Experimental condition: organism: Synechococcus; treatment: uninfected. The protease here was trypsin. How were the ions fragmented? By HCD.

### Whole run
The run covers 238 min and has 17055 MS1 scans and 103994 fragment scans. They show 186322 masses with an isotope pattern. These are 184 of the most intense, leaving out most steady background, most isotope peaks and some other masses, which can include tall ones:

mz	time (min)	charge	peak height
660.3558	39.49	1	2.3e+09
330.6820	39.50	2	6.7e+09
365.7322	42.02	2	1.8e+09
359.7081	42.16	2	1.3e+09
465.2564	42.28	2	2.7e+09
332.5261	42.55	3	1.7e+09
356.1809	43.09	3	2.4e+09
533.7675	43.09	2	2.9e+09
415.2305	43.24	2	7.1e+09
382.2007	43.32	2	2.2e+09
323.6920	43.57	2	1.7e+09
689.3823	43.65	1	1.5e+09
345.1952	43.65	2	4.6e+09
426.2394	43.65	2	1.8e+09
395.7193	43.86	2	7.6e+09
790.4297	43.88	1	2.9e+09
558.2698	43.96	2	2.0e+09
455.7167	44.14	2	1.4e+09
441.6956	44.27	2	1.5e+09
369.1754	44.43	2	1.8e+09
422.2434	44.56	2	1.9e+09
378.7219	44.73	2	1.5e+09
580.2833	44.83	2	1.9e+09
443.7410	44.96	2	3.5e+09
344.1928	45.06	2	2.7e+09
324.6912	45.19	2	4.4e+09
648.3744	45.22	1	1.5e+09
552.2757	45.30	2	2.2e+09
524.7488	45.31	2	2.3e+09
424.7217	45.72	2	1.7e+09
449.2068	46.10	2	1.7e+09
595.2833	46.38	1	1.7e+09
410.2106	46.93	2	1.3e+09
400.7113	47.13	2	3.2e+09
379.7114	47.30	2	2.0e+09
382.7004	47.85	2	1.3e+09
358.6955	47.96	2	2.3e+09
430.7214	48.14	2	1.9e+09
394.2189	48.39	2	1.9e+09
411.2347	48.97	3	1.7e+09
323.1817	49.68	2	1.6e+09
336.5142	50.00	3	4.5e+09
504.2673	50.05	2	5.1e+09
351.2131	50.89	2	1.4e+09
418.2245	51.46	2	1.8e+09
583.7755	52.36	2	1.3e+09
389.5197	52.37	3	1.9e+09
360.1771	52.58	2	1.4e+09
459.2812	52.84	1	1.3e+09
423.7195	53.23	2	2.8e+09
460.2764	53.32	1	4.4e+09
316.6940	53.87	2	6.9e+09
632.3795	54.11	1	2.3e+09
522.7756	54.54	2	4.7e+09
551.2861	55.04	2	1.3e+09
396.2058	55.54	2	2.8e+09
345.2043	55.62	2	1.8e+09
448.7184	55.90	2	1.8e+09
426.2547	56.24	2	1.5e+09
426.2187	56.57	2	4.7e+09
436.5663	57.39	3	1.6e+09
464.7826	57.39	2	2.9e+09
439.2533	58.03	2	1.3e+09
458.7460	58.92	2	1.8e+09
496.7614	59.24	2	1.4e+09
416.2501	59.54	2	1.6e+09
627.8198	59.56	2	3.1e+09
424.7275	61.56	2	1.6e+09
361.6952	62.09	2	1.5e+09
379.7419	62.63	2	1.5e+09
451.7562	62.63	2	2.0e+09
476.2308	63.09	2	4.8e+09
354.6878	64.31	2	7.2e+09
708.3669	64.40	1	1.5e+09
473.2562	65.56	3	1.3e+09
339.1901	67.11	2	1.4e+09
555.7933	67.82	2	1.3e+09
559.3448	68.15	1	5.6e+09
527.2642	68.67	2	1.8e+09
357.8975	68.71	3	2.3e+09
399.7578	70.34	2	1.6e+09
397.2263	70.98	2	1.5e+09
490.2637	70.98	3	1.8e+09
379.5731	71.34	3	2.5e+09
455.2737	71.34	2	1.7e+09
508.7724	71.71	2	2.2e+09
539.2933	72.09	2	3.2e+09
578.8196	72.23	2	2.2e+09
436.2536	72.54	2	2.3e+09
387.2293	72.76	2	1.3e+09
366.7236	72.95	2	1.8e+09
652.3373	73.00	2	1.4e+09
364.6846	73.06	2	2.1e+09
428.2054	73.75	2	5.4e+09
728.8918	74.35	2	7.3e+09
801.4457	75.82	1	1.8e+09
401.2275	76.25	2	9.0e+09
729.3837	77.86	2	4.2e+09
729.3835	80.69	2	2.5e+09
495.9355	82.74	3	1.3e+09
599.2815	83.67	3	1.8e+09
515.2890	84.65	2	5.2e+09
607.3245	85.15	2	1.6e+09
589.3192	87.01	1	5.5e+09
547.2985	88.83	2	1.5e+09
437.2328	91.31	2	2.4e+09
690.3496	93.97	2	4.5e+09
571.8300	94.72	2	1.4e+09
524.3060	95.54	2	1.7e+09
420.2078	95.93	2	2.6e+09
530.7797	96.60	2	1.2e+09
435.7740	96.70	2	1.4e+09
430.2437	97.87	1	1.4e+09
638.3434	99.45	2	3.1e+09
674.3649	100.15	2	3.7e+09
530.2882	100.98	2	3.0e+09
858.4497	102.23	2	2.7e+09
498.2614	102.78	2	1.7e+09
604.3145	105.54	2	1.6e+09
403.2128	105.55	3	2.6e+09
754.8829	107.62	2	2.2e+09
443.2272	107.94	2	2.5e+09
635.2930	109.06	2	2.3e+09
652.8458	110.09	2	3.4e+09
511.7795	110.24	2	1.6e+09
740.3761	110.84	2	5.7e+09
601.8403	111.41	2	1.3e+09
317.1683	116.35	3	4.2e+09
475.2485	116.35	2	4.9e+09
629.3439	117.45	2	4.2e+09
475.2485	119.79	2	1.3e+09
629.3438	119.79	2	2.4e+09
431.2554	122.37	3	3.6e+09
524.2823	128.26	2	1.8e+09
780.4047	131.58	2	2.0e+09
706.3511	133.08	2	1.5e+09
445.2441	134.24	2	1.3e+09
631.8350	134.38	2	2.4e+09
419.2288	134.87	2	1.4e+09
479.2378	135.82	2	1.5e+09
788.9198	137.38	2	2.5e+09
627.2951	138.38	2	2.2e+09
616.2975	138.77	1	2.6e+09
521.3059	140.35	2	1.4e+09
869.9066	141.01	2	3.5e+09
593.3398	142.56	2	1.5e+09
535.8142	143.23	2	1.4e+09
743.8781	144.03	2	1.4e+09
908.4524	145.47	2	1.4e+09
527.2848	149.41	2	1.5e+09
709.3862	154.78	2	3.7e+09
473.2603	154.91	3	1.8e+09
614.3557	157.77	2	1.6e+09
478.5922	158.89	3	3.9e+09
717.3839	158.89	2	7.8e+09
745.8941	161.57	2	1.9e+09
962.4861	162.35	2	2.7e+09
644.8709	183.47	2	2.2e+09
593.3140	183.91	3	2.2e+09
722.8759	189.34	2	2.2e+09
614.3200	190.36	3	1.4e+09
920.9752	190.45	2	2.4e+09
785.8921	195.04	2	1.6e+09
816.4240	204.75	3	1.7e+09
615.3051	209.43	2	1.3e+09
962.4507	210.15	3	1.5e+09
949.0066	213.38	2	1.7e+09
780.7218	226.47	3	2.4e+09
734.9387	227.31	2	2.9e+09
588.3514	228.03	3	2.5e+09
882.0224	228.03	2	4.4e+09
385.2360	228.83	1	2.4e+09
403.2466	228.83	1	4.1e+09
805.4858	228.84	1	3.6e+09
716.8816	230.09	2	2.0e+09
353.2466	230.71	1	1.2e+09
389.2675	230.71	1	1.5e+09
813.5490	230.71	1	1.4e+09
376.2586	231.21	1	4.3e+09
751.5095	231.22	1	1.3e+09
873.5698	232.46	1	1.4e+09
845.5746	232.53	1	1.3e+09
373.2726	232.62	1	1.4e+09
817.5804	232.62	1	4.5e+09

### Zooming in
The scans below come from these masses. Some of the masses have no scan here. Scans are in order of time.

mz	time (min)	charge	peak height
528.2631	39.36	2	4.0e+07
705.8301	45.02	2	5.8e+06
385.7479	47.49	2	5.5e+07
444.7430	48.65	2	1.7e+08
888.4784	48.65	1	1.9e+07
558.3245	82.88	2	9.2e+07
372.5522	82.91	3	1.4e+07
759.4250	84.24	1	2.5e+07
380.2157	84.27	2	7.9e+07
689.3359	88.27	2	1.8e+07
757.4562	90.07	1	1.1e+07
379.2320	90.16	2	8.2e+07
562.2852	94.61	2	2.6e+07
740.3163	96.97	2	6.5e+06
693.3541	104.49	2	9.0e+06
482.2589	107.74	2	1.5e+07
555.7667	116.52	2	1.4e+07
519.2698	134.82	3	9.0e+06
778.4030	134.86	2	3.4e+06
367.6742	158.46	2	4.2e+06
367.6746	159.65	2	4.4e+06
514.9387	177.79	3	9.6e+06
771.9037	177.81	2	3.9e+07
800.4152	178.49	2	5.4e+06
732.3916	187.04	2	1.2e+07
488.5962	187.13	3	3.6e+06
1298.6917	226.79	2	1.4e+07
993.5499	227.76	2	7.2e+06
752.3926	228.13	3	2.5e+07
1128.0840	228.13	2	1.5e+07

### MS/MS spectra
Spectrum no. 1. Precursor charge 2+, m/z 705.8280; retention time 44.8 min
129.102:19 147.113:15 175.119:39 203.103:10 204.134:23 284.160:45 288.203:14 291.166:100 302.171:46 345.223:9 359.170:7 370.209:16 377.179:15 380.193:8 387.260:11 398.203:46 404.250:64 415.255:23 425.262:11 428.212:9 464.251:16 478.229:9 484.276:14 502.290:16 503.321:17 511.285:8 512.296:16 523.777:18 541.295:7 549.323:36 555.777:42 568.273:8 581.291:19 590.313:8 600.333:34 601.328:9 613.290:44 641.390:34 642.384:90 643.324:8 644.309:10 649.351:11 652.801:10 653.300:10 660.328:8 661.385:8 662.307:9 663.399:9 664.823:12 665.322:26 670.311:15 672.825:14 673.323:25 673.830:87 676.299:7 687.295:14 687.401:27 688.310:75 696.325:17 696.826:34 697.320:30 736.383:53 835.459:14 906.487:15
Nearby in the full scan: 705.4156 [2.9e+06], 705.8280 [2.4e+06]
Best hit: ANN[+0.9840]GM[+15.9949]AVSHSHIR
Estimated confidence: 0.98
Assignments:
y1	175.119
y2	288.203
y3	425.262
y4	512.296
y5	649.351
y6	736.383
y7	835.459
y8	906.487
y10^2	555.777
y11^2	613.290
y12^2	670.311
y10-CH4SO^2	523.777
y11-CH4SO^2	581.291
precursor-CH4SO^2	673.830
precursor-H2O^2	696.826
precursor-NH3^2	697.320

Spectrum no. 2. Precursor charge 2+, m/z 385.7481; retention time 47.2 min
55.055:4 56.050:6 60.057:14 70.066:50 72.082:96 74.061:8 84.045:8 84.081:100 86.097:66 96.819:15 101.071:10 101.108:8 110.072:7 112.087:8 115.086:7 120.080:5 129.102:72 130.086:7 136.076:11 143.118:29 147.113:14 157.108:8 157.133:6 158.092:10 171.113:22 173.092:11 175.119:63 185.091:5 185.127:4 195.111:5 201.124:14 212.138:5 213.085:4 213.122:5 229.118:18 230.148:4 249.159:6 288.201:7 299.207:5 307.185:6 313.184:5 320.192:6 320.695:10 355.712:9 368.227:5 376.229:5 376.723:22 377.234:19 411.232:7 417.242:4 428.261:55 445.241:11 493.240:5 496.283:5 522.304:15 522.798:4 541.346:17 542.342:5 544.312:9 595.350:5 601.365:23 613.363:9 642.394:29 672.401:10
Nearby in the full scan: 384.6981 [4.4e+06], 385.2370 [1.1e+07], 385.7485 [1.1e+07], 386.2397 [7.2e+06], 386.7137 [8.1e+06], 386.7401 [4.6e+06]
Best hit: KTIPGVR
Estimated confidence: 0.99
Assignments:
y1	175.119
y4	428.261
y5	541.346
y6	642.394
b2	230.148
b5^2	249.159
y1-H2O	157.108
y1-NH3	158.092
y4-NH3	411.232
y6-NH3^2	313.184
b2-H2O	212.138
b2-NH3	213.122
a1	101.108
precursor-NH3^2	377.234
Imm-P	70.066
Imm-V	72.082
Imm-T	74.061
Imm-K-NH3	84.081
Imm-L/I	86.097
Imm-R-NH3	112.087

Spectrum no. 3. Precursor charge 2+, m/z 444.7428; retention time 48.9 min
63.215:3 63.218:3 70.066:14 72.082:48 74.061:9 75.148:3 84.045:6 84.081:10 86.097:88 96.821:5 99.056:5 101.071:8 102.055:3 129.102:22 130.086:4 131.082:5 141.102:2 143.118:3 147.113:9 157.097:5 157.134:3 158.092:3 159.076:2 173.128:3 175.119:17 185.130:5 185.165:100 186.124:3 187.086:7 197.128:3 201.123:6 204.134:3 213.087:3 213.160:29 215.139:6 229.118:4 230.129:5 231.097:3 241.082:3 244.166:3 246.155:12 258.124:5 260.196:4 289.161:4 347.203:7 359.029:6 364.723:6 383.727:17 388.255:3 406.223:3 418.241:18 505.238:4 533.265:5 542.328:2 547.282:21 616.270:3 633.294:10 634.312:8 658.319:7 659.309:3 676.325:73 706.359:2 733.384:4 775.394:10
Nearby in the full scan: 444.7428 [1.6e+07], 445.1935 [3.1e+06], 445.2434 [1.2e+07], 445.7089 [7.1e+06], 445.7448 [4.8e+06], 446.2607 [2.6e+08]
Best hit: LVEEATAR
Estimated confidence: 0.99
Assignments:
y1	175.119
y2	246.155
y3	347.203
y4	418.241
y5	547.282
y6	676.325
y7	775.394
b2	213.160
y1-NH3	158.092
y6-H2O	658.319
a2	185.165
int. VE-CO	201.123
int. VE	229.118
Imm-V	72.082
Imm-T	74.061
Imm-E-H2O	84.045
Imm-L/I	86.097
Imm-E	102.055

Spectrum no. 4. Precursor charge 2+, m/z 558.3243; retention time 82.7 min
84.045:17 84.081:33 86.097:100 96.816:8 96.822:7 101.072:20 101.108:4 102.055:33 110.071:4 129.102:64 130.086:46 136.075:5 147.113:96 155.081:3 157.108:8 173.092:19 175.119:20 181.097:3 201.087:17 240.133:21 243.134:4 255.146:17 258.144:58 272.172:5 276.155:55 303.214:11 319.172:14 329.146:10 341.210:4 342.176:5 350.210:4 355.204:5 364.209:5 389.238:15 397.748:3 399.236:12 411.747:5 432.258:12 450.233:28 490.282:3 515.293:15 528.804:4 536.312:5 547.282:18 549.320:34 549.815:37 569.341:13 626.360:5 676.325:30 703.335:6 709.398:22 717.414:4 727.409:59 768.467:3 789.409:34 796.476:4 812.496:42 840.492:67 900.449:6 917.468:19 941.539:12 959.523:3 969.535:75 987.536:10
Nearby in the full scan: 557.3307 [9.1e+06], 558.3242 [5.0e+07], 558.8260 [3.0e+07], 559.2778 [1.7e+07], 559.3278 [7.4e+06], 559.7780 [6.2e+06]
Best hit: RIEGLGTIEK
Estimated confidence: 0.99
Assignments:
y1	147.113
y2	276.155
y3	389.238
y4	490.282
y7	717.414
b3	399.236
b5	569.341
b6	626.360
b7	727.409
b7^2	364.209
b8	840.492
b9	969.535
y1-H2O	129.102
y1-NH3	130.086
y2-H2O	258.144
y7-H2O^2	350.210
y9-H2O	941.539
b7-H2O	709.398
b7-H2O^2	355.204
b8-H2O^2	411.747
a8	812.496
precursor-H2O^2	549.320
precursor-NH3^2	549.815
int. IE	243.134
Imm-E-H2O	84.045
Imm-K-NH3	84.081
Imm-L/I	86.097
Imm-K	101.108
Imm-E	102.055
Further peaks fit a co-eluting peptide: AEQLEDLGSR (2+, m/z 559.28): y1 175.119, b2 201.087, y3 319.172, b3 329.146, y4 432.258, y5 547.282, y6 676.325, y7 789.409, y8 917.468

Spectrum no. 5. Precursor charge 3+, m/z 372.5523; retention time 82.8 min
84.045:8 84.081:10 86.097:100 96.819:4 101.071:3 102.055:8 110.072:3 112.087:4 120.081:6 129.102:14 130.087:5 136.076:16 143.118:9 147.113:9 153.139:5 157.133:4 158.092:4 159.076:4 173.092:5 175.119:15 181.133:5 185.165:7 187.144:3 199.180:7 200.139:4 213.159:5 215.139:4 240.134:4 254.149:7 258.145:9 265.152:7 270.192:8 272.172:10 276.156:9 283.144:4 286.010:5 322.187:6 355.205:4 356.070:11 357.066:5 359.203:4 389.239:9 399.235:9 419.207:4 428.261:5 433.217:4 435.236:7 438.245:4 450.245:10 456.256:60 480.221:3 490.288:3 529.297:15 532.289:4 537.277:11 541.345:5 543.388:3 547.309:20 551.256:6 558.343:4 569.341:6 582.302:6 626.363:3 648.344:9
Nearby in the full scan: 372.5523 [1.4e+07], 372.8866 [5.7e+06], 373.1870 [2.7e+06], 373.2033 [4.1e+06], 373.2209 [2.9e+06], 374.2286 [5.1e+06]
The same neutral mass as scan 4, in a different charge state and at about the same time. Shared peaks include that scan's b3, b5, b6, y1, y2, y3 and y4.
Best hit: RIEGLGTIEK
Estimated confidence: 0.99
Assignments:
y1	147.113
y2	276.156
y3	389.239
y4	490.288
y5	547.309
b2	270.192
b3	399.235
b4	456.256
b5	569.341
b6	626.363
y1-H2O	129.102
y1-NH3	130.087
y2-H2O	258.145
y5-H2O	529.297
y5-H2O^2	265.152
y6-NH3^2	322.187
b4-H2O	438.245
b7-H2O^2	355.205
a4	428.261
a5	541.345
int. GT	159.076
int. TI-CO	187.144
int. TI	215.139
Imm-E-H2O	84.045
Imm-K-NH3	84.081
Imm-L/I	86.097
Imm-E	102.055
Imm-R-NH3	112.087

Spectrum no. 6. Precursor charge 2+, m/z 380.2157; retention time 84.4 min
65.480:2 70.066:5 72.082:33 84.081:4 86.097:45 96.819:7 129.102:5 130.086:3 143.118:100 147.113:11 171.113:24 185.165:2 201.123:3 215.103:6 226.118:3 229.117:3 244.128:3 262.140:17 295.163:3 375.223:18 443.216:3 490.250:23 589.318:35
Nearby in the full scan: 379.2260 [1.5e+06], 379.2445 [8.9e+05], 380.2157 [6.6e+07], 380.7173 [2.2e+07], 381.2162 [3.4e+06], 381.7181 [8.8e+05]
Best hit: GLVDLDK
Estimated confidence: 0.99
Assignments:
y1	147.113
y2	262.140
y3	375.223
y4	490.250
y5	589.318
y5^2	295.163
b2	171.113
y1-H2O	129.102
y1-NH3	130.086
y2-H2O	244.128
a2	143.118
int. DL-CO	201.123
int. VD	215.103
int. DL	229.117
int. VDLD	443.216
Imm-V	72.082
Imm-K-NH3	84.081
Imm-L/I	86.097

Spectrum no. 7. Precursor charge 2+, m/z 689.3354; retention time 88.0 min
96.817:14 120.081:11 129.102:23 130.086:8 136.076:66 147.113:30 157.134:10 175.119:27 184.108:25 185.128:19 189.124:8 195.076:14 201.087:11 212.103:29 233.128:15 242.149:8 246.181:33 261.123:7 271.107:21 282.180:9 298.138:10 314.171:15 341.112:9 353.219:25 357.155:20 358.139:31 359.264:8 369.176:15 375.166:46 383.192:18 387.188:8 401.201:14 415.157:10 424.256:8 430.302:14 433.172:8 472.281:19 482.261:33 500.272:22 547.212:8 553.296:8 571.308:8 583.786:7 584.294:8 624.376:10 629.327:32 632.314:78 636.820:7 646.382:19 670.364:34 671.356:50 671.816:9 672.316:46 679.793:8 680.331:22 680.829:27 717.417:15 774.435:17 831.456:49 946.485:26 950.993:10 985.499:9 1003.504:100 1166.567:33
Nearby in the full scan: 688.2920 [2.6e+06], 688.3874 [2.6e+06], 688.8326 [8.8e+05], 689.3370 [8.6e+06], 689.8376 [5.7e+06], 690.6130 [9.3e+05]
Best hit: NPYGDGGASEAIVK
Estimated confidence: 0.99
Assignments:
y1	147.113
y2	246.181
y3	359.264
y4	430.302
y6	646.382
y7	717.417
y8	774.435
y9	831.456
y10	946.485
y11	1003.504
y12	1166.567
y12^2	583.786
y13^2	632.314
b2	212.103
b3	375.166
b5	547.212
y1-H2O	129.102
y1-NH3	130.086
y11-H2O	985.499
b2-NH3	195.076
b3-H2O	357.155
b3-NH3	358.139
b4-NH3	415.157
a2	184.108
precursor-H2O^2	680.331
int. AI-CO	157.134
int. AI	185.128
int. EA	201.087
int. PY-CO	233.128
int. PY	261.123
int. EAI	314.171
int. SEAI	401.201
int. PYGD	433.172
Imm-Y	136.076
precursor-H2O^2+i	680.829

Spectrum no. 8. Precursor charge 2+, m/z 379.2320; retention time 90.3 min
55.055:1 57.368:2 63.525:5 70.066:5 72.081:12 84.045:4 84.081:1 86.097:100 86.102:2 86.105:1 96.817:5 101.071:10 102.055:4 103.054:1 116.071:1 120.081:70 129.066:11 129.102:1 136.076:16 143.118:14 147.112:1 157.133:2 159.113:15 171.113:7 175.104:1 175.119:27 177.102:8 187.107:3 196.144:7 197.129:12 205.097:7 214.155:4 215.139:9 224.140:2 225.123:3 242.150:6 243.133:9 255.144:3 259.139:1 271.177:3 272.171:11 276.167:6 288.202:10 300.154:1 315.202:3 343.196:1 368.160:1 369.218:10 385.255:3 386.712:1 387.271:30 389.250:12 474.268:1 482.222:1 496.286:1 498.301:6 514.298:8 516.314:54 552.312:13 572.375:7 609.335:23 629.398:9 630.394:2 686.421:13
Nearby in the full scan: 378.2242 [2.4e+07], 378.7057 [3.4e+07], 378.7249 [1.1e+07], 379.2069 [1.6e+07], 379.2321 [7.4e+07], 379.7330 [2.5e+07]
Best hit: AGLEVLR
Estimated confidence: 0.99
Assignments:
y1	175.119
y2	288.202
y3	387.271
y4	516.314
y5	629.398
y5^2	315.202
y6	686.421
b2	129.066
b3	242.150
y2-NH3	271.177
y4-H2O	498.301
b3-H2O	224.140
a2	101.071
a3	214.155
int. GL-CO	143.118
int. GL	171.113
int. LE-CO	215.139
int. LE-H2O	225.123
int. LE	243.133
int. GLE	300.154
Imm-V	72.081
Imm-E-H2O	84.045
Imm-L/I	86.097
Imm-E	102.055

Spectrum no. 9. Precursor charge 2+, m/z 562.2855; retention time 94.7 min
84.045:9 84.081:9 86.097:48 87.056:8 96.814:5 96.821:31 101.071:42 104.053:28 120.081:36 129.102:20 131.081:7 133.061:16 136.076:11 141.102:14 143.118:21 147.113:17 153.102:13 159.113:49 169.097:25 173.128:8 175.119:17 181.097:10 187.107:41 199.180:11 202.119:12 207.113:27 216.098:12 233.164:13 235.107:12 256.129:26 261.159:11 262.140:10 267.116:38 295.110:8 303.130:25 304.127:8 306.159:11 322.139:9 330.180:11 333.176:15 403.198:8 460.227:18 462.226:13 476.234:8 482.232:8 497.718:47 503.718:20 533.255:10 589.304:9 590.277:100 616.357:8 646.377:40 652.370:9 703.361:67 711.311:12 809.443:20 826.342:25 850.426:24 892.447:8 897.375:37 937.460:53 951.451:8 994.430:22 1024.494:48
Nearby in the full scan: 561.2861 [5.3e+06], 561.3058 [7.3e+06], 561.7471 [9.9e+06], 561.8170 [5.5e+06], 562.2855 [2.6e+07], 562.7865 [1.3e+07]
Best hit: VSSFLGAEADK
Estimated confidence: 0.99
Assignments:
y1	147.113
y2	262.140
y3	333.176
y5	533.255
y6	590.277
y7	703.361
y8	850.426
y9	937.460
y10	1024.494
b2	187.107
y1-H2O	129.102
y9-H2O^2	460.227
b2-H2O	169.097
b3-H2O	256.129
b4-H2O	403.198
a2	159.113
int. SF-CO	207.113
int. FL-CO	233.164
int. SF	235.107
int. FL	261.159
int. SSF-H2O	304.127
int. SSF	322.139
Imm-E-H2O	84.045
Imm-K-NH3	84.081
Imm-L/I	86.097
Imm-F	120.081

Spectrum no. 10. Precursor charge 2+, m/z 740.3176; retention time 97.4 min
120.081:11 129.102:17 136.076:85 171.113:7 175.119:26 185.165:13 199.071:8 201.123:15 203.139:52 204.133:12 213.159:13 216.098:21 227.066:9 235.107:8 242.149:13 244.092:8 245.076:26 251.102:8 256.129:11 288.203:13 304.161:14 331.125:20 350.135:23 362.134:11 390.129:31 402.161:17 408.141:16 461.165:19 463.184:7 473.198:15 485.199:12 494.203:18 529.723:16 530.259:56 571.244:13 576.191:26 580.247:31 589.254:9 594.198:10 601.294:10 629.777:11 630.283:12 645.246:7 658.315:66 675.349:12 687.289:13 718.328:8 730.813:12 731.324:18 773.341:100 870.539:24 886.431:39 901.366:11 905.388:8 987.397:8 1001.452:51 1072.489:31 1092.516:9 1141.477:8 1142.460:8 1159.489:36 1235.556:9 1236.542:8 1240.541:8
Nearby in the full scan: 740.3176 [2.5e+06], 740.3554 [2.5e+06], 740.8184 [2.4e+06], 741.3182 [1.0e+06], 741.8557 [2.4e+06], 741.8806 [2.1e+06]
Best hit: Q[+0.9840]DYADIDGAPEER
Estimated confidence: 0.99
Assignments:
y1	175.119
y2	304.161
y4	530.259
y5	601.294
y6	658.315
y7	773.341
y8	886.431
y9	1001.452
y10	1072.489
y11	1235.556
b2	245.076
b3	408.141
b5	594.198
b2-H2O	227.066
b3-H2O	390.129
b4-H2O	461.165
b5-H2O	576.191
int. YA	235.107
int. DGA	244.092
int. DYA	350.135
Imm-Y	136.076

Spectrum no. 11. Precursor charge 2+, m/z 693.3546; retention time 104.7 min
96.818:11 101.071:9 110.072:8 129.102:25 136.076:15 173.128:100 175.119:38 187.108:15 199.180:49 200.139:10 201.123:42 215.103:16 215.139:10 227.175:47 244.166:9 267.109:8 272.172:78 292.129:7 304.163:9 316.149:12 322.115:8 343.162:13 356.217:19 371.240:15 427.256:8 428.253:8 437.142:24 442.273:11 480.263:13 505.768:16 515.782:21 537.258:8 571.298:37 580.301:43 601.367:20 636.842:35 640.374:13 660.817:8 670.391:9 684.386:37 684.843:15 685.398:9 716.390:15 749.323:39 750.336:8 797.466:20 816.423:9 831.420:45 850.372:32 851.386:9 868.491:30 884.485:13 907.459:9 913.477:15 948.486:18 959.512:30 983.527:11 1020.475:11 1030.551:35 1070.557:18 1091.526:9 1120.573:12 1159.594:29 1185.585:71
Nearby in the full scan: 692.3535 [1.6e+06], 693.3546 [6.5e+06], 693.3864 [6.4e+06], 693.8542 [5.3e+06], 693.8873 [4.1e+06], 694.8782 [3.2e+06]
Best hit: TVDSDALNQAVPR
Estimated confidence: 0.99
Assignments:
y1	175.119
y2	272.172
y3	371.240
y4	442.273
y7	797.466
y8	868.491
y9	983.527
y10	1070.557
y11	1185.585
b2	201.123
b3	316.149
a2	173.128
precursor-NH3^2	684.843
Imm-Q	101.071

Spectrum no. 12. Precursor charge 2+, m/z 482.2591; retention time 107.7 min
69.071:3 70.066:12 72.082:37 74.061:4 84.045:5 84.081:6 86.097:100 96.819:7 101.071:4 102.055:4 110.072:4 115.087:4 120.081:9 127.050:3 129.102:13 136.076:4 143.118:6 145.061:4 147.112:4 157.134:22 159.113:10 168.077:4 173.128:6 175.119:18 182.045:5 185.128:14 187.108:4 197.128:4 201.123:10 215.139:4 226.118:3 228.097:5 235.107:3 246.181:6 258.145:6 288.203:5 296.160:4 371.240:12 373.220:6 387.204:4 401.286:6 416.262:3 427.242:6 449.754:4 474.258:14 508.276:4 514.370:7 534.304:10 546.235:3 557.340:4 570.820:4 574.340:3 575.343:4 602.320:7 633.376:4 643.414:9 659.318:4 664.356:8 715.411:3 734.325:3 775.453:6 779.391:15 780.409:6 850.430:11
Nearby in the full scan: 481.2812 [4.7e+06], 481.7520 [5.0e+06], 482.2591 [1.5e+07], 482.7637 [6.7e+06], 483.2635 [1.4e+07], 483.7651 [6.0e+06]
Best hit: IAN[+0.9840]GVFDVK
Estimated confidence: 0.80
Next best: none of these, 0.20
Assignments:
y1	147.112
y2	246.181
y4	508.276
y7	779.391
y8	850.430
b2	185.128
y1-H2O	129.102
a2	157.134
Imm-V	72.082
Imm-K-NH3	84.081
Imm-L/I	86.097
Imm-F	120.081

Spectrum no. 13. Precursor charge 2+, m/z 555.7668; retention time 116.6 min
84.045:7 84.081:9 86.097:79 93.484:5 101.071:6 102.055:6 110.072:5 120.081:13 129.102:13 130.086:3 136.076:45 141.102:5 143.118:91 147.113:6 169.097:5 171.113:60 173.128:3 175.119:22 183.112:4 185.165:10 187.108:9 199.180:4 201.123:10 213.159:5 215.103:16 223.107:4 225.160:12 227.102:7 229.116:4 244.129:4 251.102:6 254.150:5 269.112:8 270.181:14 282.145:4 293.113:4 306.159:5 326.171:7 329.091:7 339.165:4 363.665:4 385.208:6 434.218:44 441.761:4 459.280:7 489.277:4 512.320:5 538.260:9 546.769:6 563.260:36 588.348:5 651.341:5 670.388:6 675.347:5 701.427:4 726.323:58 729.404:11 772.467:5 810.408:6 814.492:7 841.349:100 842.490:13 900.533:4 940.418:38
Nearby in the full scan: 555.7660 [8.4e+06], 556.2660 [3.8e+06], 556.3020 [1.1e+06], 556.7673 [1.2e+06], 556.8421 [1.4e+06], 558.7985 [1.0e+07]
Best hit: GLVDYEGAMR
Estimated confidence: 0.99
Assignments:
y1	175.119
y2	306.159
y4	434.218
y5	563.260
y6	726.323
y6^2	363.665
y7	841.349
y8	940.418
b2	171.113
b3	270.181
b4	385.208
a2	143.118
int. LV-CO	185.165
int. VD-CO	187.108
int. LV	213.159
int. VD	215.103
int. YE	293.113
Imm-E-H2O	84.045
Imm-L/I	86.097
Imm-E	102.055
Imm-Y	136.076

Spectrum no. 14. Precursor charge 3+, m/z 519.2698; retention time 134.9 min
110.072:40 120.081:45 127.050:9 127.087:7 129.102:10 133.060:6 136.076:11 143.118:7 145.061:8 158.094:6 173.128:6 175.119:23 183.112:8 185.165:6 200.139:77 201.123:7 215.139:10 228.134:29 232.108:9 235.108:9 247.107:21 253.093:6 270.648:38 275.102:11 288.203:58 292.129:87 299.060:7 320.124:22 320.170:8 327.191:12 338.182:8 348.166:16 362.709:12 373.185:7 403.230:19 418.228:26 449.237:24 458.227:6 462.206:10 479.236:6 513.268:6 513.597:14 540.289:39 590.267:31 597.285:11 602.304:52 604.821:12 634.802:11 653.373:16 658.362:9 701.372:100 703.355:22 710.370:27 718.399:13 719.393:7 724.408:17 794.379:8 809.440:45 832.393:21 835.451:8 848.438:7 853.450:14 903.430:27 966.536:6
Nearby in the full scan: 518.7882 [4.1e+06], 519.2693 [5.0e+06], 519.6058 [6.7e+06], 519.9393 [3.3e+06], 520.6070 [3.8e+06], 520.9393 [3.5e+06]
Best hit: [-17.0265]-QVHNQLEALHDLR
Estimated confidence: 0.99
Assignments:
y1	175.119
y2	288.203
y3	403.230
y4	540.289
y4^2	270.648
y5	653.373
y5^2	327.191
y6	724.408
y6^2	362.709
y7	853.450
y8	966.536
y10^2	604.821
y11^3	449.237
b3	348.166
b4	462.206
b5	590.267
b6	703.355
b7	832.393
b8	903.430
b11^2	634.802
y1-NH3	158.094
y7-H2O^2	418.228
a2	183.112
a3	320.170
precursor-H2O^3	513.268
precursor-NH3^3	513.597
int. HD	253.093
int. VHNQ	479.236
Imm-H	110.072

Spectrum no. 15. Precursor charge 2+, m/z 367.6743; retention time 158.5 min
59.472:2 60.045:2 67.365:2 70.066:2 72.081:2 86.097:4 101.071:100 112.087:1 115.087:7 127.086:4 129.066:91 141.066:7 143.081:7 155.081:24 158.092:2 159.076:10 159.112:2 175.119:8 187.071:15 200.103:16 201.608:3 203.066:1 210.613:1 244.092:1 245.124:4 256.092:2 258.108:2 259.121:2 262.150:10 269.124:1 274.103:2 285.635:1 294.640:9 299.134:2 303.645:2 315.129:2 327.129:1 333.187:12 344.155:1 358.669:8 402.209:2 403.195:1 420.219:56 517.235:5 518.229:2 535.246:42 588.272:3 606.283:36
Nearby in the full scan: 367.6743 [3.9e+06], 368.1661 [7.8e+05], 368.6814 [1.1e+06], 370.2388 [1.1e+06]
Best hit: GAADSASR
Estimated confidence: 0.99
Assignments:
y1	175.119
y2	262.150
y3	333.187
y4	420.219
y4^2	210.613
y5	535.246
y6	606.283
y6^2	303.645
b2	129.066
b3	200.103
b4	315.129
y1-NH3	158.092
y2-NH3	245.124
y4-H2O	402.209
y4-NH3	403.195
y4-H2O^2	201.608
y5-H2O	517.235
y5-H2O^2	259.121
y6-H2O	588.272
y6-H2O^2	294.640
a2	101.071
precursor-H2O^2	358.669
int. AA-CO	115.087
int. SA-H2O	141.066
int. AA	143.081
int. SA	159.076
int. AD	187.071
int. DS	203.066
int. ADS-H2O	256.092
int. AAD	258.108
int. ADS	274.103
Imm-S	60.045
Imm-R-NH3	112.087

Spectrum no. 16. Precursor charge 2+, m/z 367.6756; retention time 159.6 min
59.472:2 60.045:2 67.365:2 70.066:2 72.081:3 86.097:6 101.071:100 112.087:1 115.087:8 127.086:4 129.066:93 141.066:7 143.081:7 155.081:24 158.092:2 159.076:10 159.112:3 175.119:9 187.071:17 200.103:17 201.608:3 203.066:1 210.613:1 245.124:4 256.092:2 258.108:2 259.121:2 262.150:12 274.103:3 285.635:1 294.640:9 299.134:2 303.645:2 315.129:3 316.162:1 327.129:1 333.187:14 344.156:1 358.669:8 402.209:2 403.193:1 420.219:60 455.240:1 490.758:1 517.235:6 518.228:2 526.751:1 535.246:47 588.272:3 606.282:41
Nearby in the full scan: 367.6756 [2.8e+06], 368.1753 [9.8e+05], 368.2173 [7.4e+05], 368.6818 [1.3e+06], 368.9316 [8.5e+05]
Same precursor as scan 15. Shared peaks include that scan's y1, y2, y3, y4, y4^2, y5, y6 and y6^2.
Best hit: GAADSASR
Estimated confidence: 0.99
Assignments:
y1	175.119
y2	262.150
y3	333.187
y4	420.219
y4^2	210.613
y5	535.246
y6	606.282
y6^2	303.645
b2	129.066
b3	200.103
b4	315.129
y1-NH3	158.092
y2-NH3	245.124
y3-NH3	316.162
y4-H2O	402.209
y4-NH3	403.193
y4-H2O^2	201.608
y5-H2O	517.235
y5-H2O^2	259.121
y6-H2O	588.272
y6-H2O^2	294.640
a2	101.071
precursor-H2O^2	358.669
int. AA-CO	115.087
int. SA-H2O	141.066
int. AA	143.081
int. SA	159.076
int. AD	187.071
int. DS	203.066
int. ADS-H2O	256.092
int. AAD	258.108
int. ADS	274.103
Imm-S	60.045
Imm-R-NH3	112.087

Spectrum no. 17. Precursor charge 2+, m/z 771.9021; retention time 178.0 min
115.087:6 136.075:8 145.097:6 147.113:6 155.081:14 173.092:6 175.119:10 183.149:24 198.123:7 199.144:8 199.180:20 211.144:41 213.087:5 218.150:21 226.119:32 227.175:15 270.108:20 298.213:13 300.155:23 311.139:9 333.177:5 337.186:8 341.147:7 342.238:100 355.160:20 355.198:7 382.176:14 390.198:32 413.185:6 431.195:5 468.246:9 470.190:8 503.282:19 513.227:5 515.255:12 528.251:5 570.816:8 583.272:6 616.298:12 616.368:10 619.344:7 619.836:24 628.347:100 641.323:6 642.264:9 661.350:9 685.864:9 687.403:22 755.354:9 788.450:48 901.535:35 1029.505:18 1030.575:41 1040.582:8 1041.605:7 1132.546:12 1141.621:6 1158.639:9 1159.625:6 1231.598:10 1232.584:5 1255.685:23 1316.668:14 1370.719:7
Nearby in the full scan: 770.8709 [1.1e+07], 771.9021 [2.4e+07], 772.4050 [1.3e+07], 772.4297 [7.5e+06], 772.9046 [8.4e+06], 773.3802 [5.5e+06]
Best hit: ATDPQELTALIGDAK
Estimated confidence: 0.99
Assignments:
y1	147.113
y2	218.150
y3	333.177
y4	390.198
y5	503.282
y6	616.368
y7	687.403
y8	788.450
y9	901.535
y10	1030.575
y11	1158.639
y12	1255.685
y12^2	628.347
y13	1370.719
y13^2	685.864
b2	173.092
b5	513.227
b7	755.354
y11-NH3	1141.621
y11-H2O^2	570.816
y12-H2O^2	619.344
y12-NH3^2	619.836
b2-H2O	155.081
b3-H2O	270.108
a2	145.097
int. PQ-CO	198.123
int. DP	213.087
int. PQ	226.119
int. DPQ	341.147
int. PQE	355.160
int. PQEL	468.246
int. DPQE	470.190
Further peaks fit a co-eluting peptide: LIALDDLQGLDQTK (2+, m/z 771.92): b2 227.175, b3 298.213, y6 661.350, y10 1132.546, y12 1316.668

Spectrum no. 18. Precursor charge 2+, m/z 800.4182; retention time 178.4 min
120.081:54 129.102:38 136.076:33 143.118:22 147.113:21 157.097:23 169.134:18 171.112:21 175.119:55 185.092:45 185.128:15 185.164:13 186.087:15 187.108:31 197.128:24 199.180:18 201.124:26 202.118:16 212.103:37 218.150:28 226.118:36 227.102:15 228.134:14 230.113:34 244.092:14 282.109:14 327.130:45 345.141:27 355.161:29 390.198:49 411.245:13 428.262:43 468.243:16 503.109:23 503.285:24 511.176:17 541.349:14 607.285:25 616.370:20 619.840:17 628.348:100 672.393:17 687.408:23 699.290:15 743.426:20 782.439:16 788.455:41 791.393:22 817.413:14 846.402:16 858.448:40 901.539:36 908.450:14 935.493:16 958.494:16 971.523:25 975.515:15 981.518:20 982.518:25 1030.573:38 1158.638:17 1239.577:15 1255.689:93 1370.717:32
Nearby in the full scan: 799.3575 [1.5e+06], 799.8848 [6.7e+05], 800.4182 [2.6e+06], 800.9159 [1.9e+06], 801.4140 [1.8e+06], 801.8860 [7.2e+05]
Compared with scan 17, this peptide measures about 57.03 Da heavier. The peaks in common include scan 17's y7, y8, y9, y10, y11, y12, y12^2 and y13.
Best hit: [+57.0215]-ATDPQELTALIGDAK
Estimated confidence: 0.70
Next best: none of these, 0.30
Assignments:
y1	147.113
y2	218.150
y4	390.198
y5	503.285
y6	616.370
y7	687.408
y8	788.455
y9	901.539
y10	1030.573
y11	1158.638
y12	1255.689
y12^2	628.348
y13	1370.717
b2	230.113
b3	345.141
b6	699.290
y1-H2O	129.102
y2-NH3	201.124
y12-NH3^2	619.840
b2-H2O	212.103
b3-H2O	327.130
a2	202.118
int. IG-CO	143.118
int. IG	171.112
int. AL	185.128
int. PQ	226.118
int. GDA	244.092
int. PQE	355.161
int. PQEL	468.243

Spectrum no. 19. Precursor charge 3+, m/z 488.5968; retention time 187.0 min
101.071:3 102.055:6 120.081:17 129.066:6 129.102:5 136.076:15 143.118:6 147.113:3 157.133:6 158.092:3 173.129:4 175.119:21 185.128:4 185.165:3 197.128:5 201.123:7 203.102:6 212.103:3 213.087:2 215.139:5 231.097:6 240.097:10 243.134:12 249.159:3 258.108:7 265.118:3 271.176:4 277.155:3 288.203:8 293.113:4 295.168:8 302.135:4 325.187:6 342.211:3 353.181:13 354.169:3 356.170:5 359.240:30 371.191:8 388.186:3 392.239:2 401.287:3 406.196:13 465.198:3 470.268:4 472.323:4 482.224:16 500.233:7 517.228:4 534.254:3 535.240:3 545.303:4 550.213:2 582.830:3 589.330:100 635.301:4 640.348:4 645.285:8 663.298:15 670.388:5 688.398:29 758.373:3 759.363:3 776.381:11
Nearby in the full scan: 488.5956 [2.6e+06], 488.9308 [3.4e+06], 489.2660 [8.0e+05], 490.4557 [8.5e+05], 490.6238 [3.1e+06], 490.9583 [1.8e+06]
Best hit: EQIEYLVTEAIR
Estimated confidence: 0.99
Assignments:
y1	175.119
y2	288.203
y3	359.240
y5	589.330
y5^2	295.168
y6	688.398
b2	258.108
b3	371.191
b4	500.233
b5	663.298
b6	776.381
y1-NH3	158.092
y2-NH3	271.176
y3-NH3	342.211
y4-H2O	470.268
y6-H2O	670.388
y7-H2O^2	392.239
b2-H2O	240.097
b3-H2O	353.181
b3-NH3	354.169
b4-H2O	482.224
b5-H2O	645.285
b6-H2O	758.373
a1	102.055
a5	635.301
int. AI-CO	157.133
int. VT-CO	173.129
int. AI	185.128
int. VT	201.123
int. TE-CO	203.102
int. TE-H2O	213.087
int. IE-CO	215.139
int. TE	231.097
int. IE	243.134
int. YL-CO	249.159
int. EY-CO	265.118
int. YL	277.155
int. EY	293.113
int. TEA	302.135
int. IEY-H2O	388.186
int. IEY	406.196
int. QIEY	534.254
Imm-Q	101.071
Imm-Y	136.076

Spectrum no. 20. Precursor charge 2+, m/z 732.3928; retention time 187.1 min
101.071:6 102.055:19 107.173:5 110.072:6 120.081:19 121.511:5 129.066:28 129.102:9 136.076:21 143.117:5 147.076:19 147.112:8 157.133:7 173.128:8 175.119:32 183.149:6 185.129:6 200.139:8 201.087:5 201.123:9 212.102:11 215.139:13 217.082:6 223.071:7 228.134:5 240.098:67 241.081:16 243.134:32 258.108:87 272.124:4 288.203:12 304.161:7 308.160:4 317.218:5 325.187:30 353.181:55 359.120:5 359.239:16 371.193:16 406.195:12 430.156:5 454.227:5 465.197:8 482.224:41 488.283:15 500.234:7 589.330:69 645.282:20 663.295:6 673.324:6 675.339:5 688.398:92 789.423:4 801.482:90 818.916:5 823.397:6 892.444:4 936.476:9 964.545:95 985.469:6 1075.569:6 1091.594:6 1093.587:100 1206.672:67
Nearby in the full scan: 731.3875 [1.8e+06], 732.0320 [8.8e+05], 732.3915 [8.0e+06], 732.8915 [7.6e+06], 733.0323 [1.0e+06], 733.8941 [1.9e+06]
The same neutral mass as scan 19, at another charge and at about the same time. Recurring here: that scan's b3, b4, b5, y1, y2, y3, y5 and y6.
Best hit: EQIEYLVTEAIR
Estimated confidence: 0.99
Assignments:
y1	175.119
y2	288.203
y3	359.239
y4	488.283
y5	589.330
y6	688.398
y7	801.482
y8	964.545
y9	1093.587
y10	1206.672
b2	258.108
b3	371.193
b4	500.234
b5	663.295
y9-H2O	1075.569
b2-H2O	240.098
b2-NH3	241.081
b3-H2O	353.181
b4-H2O	482.224
b5-H2O	645.282
a1	102.055
int. AI-CO	157.133
int. VT-CO	173.128
int. AI	185.129
int. EA	201.087
int. VT	201.123
int. IE-CO	215.139
int. IE	243.134
int. IEY	406.195
Imm-Q	101.071
Imm-Y	136.076

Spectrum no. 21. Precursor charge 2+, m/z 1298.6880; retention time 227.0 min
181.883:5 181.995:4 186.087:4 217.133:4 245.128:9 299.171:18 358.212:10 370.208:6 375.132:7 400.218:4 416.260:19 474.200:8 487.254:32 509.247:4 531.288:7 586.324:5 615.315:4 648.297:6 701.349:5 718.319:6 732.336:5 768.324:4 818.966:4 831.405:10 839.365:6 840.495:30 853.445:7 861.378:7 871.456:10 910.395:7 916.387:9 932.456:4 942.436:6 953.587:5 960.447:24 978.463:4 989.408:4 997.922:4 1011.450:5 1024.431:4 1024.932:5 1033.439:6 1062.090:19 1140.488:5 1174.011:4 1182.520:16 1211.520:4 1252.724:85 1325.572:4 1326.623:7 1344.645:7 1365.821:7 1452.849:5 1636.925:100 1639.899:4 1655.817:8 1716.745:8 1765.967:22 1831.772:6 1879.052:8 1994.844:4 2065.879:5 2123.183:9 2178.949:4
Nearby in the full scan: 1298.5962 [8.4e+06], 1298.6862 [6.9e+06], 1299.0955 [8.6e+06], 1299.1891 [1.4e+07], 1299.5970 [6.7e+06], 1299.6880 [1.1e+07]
Best hit: VDMGAPFLEPSSIPTTLPLVDGLAR
Estimated confidence: 0.90
Assignments:
y4	416.260
y5	531.288
y8	840.495
y12	1252.724
y13	1365.821
y14	1452.849
y16	1636.925
y16^2	818.966
y17	1765.967
y18	1879.052
y20	2123.183
y20^2	1062.090
b5	474.200
b7	718.319
b8	831.405
b9	960.447
b13	1344.645
b9-H2O	942.436
a9	932.456
int. PF-CO	217.133
int. PF	245.128
int. PFL	358.212
int. DMGA	375.132
int. PFLE	487.254

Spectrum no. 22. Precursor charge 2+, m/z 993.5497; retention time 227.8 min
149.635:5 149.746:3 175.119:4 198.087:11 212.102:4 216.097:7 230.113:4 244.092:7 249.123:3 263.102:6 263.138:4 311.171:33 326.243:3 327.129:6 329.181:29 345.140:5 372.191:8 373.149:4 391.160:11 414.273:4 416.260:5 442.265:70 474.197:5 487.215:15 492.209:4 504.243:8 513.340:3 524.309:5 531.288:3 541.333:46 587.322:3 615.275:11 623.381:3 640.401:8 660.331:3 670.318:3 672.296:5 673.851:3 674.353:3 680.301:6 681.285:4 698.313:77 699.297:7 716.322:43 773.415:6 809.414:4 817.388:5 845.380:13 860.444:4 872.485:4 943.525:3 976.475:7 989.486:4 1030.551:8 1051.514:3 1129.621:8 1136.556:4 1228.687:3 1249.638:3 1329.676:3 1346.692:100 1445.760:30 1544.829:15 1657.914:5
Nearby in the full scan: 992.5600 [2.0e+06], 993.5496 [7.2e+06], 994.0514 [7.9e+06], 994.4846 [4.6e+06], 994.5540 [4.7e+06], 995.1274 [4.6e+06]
Best hit: [+57.0215]-ASLLVVPLFETVEDLQR
Estimated confidence: 0.65
Next best: none of these, 0.35
Assignments:
y1	175.119
y3	416.260
y4	531.288
y5	660.331
y7	860.444
y8	989.486
y9	1136.556
y10	1249.638
y11	1346.692
y11^2	673.851
y12	1445.760
y13	1544.829
y14	1657.914
b2	216.097
b3	329.181
b4	442.265
b5	541.333
b6	640.401
y11-NH3	1329.676
b2-H2O	198.087
b3-H2O	311.171
a4	414.273
a5	513.340
int. LLV	326.243
y11^2+i	674.353

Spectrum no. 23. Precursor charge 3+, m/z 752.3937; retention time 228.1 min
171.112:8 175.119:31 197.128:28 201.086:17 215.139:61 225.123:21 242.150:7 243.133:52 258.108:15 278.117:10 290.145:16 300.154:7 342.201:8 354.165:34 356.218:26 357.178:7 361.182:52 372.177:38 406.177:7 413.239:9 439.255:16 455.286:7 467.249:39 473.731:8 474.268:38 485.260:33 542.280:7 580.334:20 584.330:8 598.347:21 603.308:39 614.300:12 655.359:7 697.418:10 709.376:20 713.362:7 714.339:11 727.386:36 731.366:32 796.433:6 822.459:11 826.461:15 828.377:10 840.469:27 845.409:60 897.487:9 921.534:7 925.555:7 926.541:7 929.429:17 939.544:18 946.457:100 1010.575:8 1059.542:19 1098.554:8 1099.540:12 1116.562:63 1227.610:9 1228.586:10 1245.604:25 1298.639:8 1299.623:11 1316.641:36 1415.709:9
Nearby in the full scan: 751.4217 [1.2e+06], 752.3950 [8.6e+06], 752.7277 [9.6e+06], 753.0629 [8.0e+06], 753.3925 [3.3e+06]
Best hit: EIEIIELVAEGLTNQEIADR
Estimated confidence: 0.99
Assignments:
y1	175.119
y2	290.145
y3	361.182
y4	474.268
y5	603.308
y6	731.366
y7	845.409
y8	946.457
y8^2	473.731
y9	1059.542
y10	1116.562
y11	1245.604
y12	1316.641
y13	1415.709
b2	243.133
b3	372.177
b4	485.260
b5	598.347
b6	727.386
b7	840.469
b8	939.544
b9	1010.575
y6-H2O	713.362
y6-NH3	714.339
y6-H2O^2	357.178
y7-NH3	828.377
y8-NH3	929.429
y10-H2O	1098.554
y10-NH3	1099.540
y11-NH3	1228.586
y11-H2O^2	614.300
y12-H2O	1298.639
y12-NH3	1299.623
b2-H2O	225.123
b3-H2O	354.165
b4-H2O	467.249
b5-H2O	580.334
b6-H2O	709.376
b7-H2O	822.459
b8-H2O	921.534
a2	215.139
int. VA	171.112
int. AE	201.086
int. QE	258.108
int. VAE	300.154
int. ELV	342.201
int. IEI	356.218
int. ELVA	413.239
int. IELV	455.286

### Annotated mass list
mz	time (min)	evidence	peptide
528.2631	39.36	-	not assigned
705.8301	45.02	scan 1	ANN[+0.9840]GM[+15.9949]AVSHSHIR
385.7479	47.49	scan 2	KTIPGVR
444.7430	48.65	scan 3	LVEEATAR
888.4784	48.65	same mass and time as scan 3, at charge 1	LVEEATAR
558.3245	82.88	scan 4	RIEGLGTIEK
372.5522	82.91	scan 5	RIEGLGTIEK
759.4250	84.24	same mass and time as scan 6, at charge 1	GLVDLDK
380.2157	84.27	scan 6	GLVDLDK
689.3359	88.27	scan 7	NPYGDGGASEAIVK
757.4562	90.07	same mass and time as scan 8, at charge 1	AGLEVLR
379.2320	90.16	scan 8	AGLEVLR
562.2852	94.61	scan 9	VSSFLGAEADK
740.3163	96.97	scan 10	Q[+0.9840]DYADIDGAPEER
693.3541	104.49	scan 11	TVDSDALNQAVPR
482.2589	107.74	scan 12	IAN[+0.9840]GVFDVK (uncertain)
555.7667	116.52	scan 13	GLVDYEGAMR
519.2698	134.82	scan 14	[-17.0265]-QVHNQLEALHDLR
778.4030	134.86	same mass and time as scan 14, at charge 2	[-17.0265]-QVHNQLEALHDLR
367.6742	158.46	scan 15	GAADSASR
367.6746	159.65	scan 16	GAADSASR
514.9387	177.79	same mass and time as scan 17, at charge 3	ATDPQELTALIGDAK
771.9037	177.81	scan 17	ATDPQELTALIGDAK
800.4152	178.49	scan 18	[+57.0215]-ATDPQELTALIGDAK (uncertain)
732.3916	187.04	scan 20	EQIEYLVTEAIR
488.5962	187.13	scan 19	EQIEYLVTEAIR
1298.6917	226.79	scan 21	VDMGAPFLEPSSIPTTLPLVDGLAR
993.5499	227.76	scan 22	[+57.0215]-ASLLVVPLFETVEDLQR (uncertain)
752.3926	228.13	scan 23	EIEIIELVAEGLTNQEIADR
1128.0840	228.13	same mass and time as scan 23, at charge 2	EIEIIELVAEGLTNQEIADR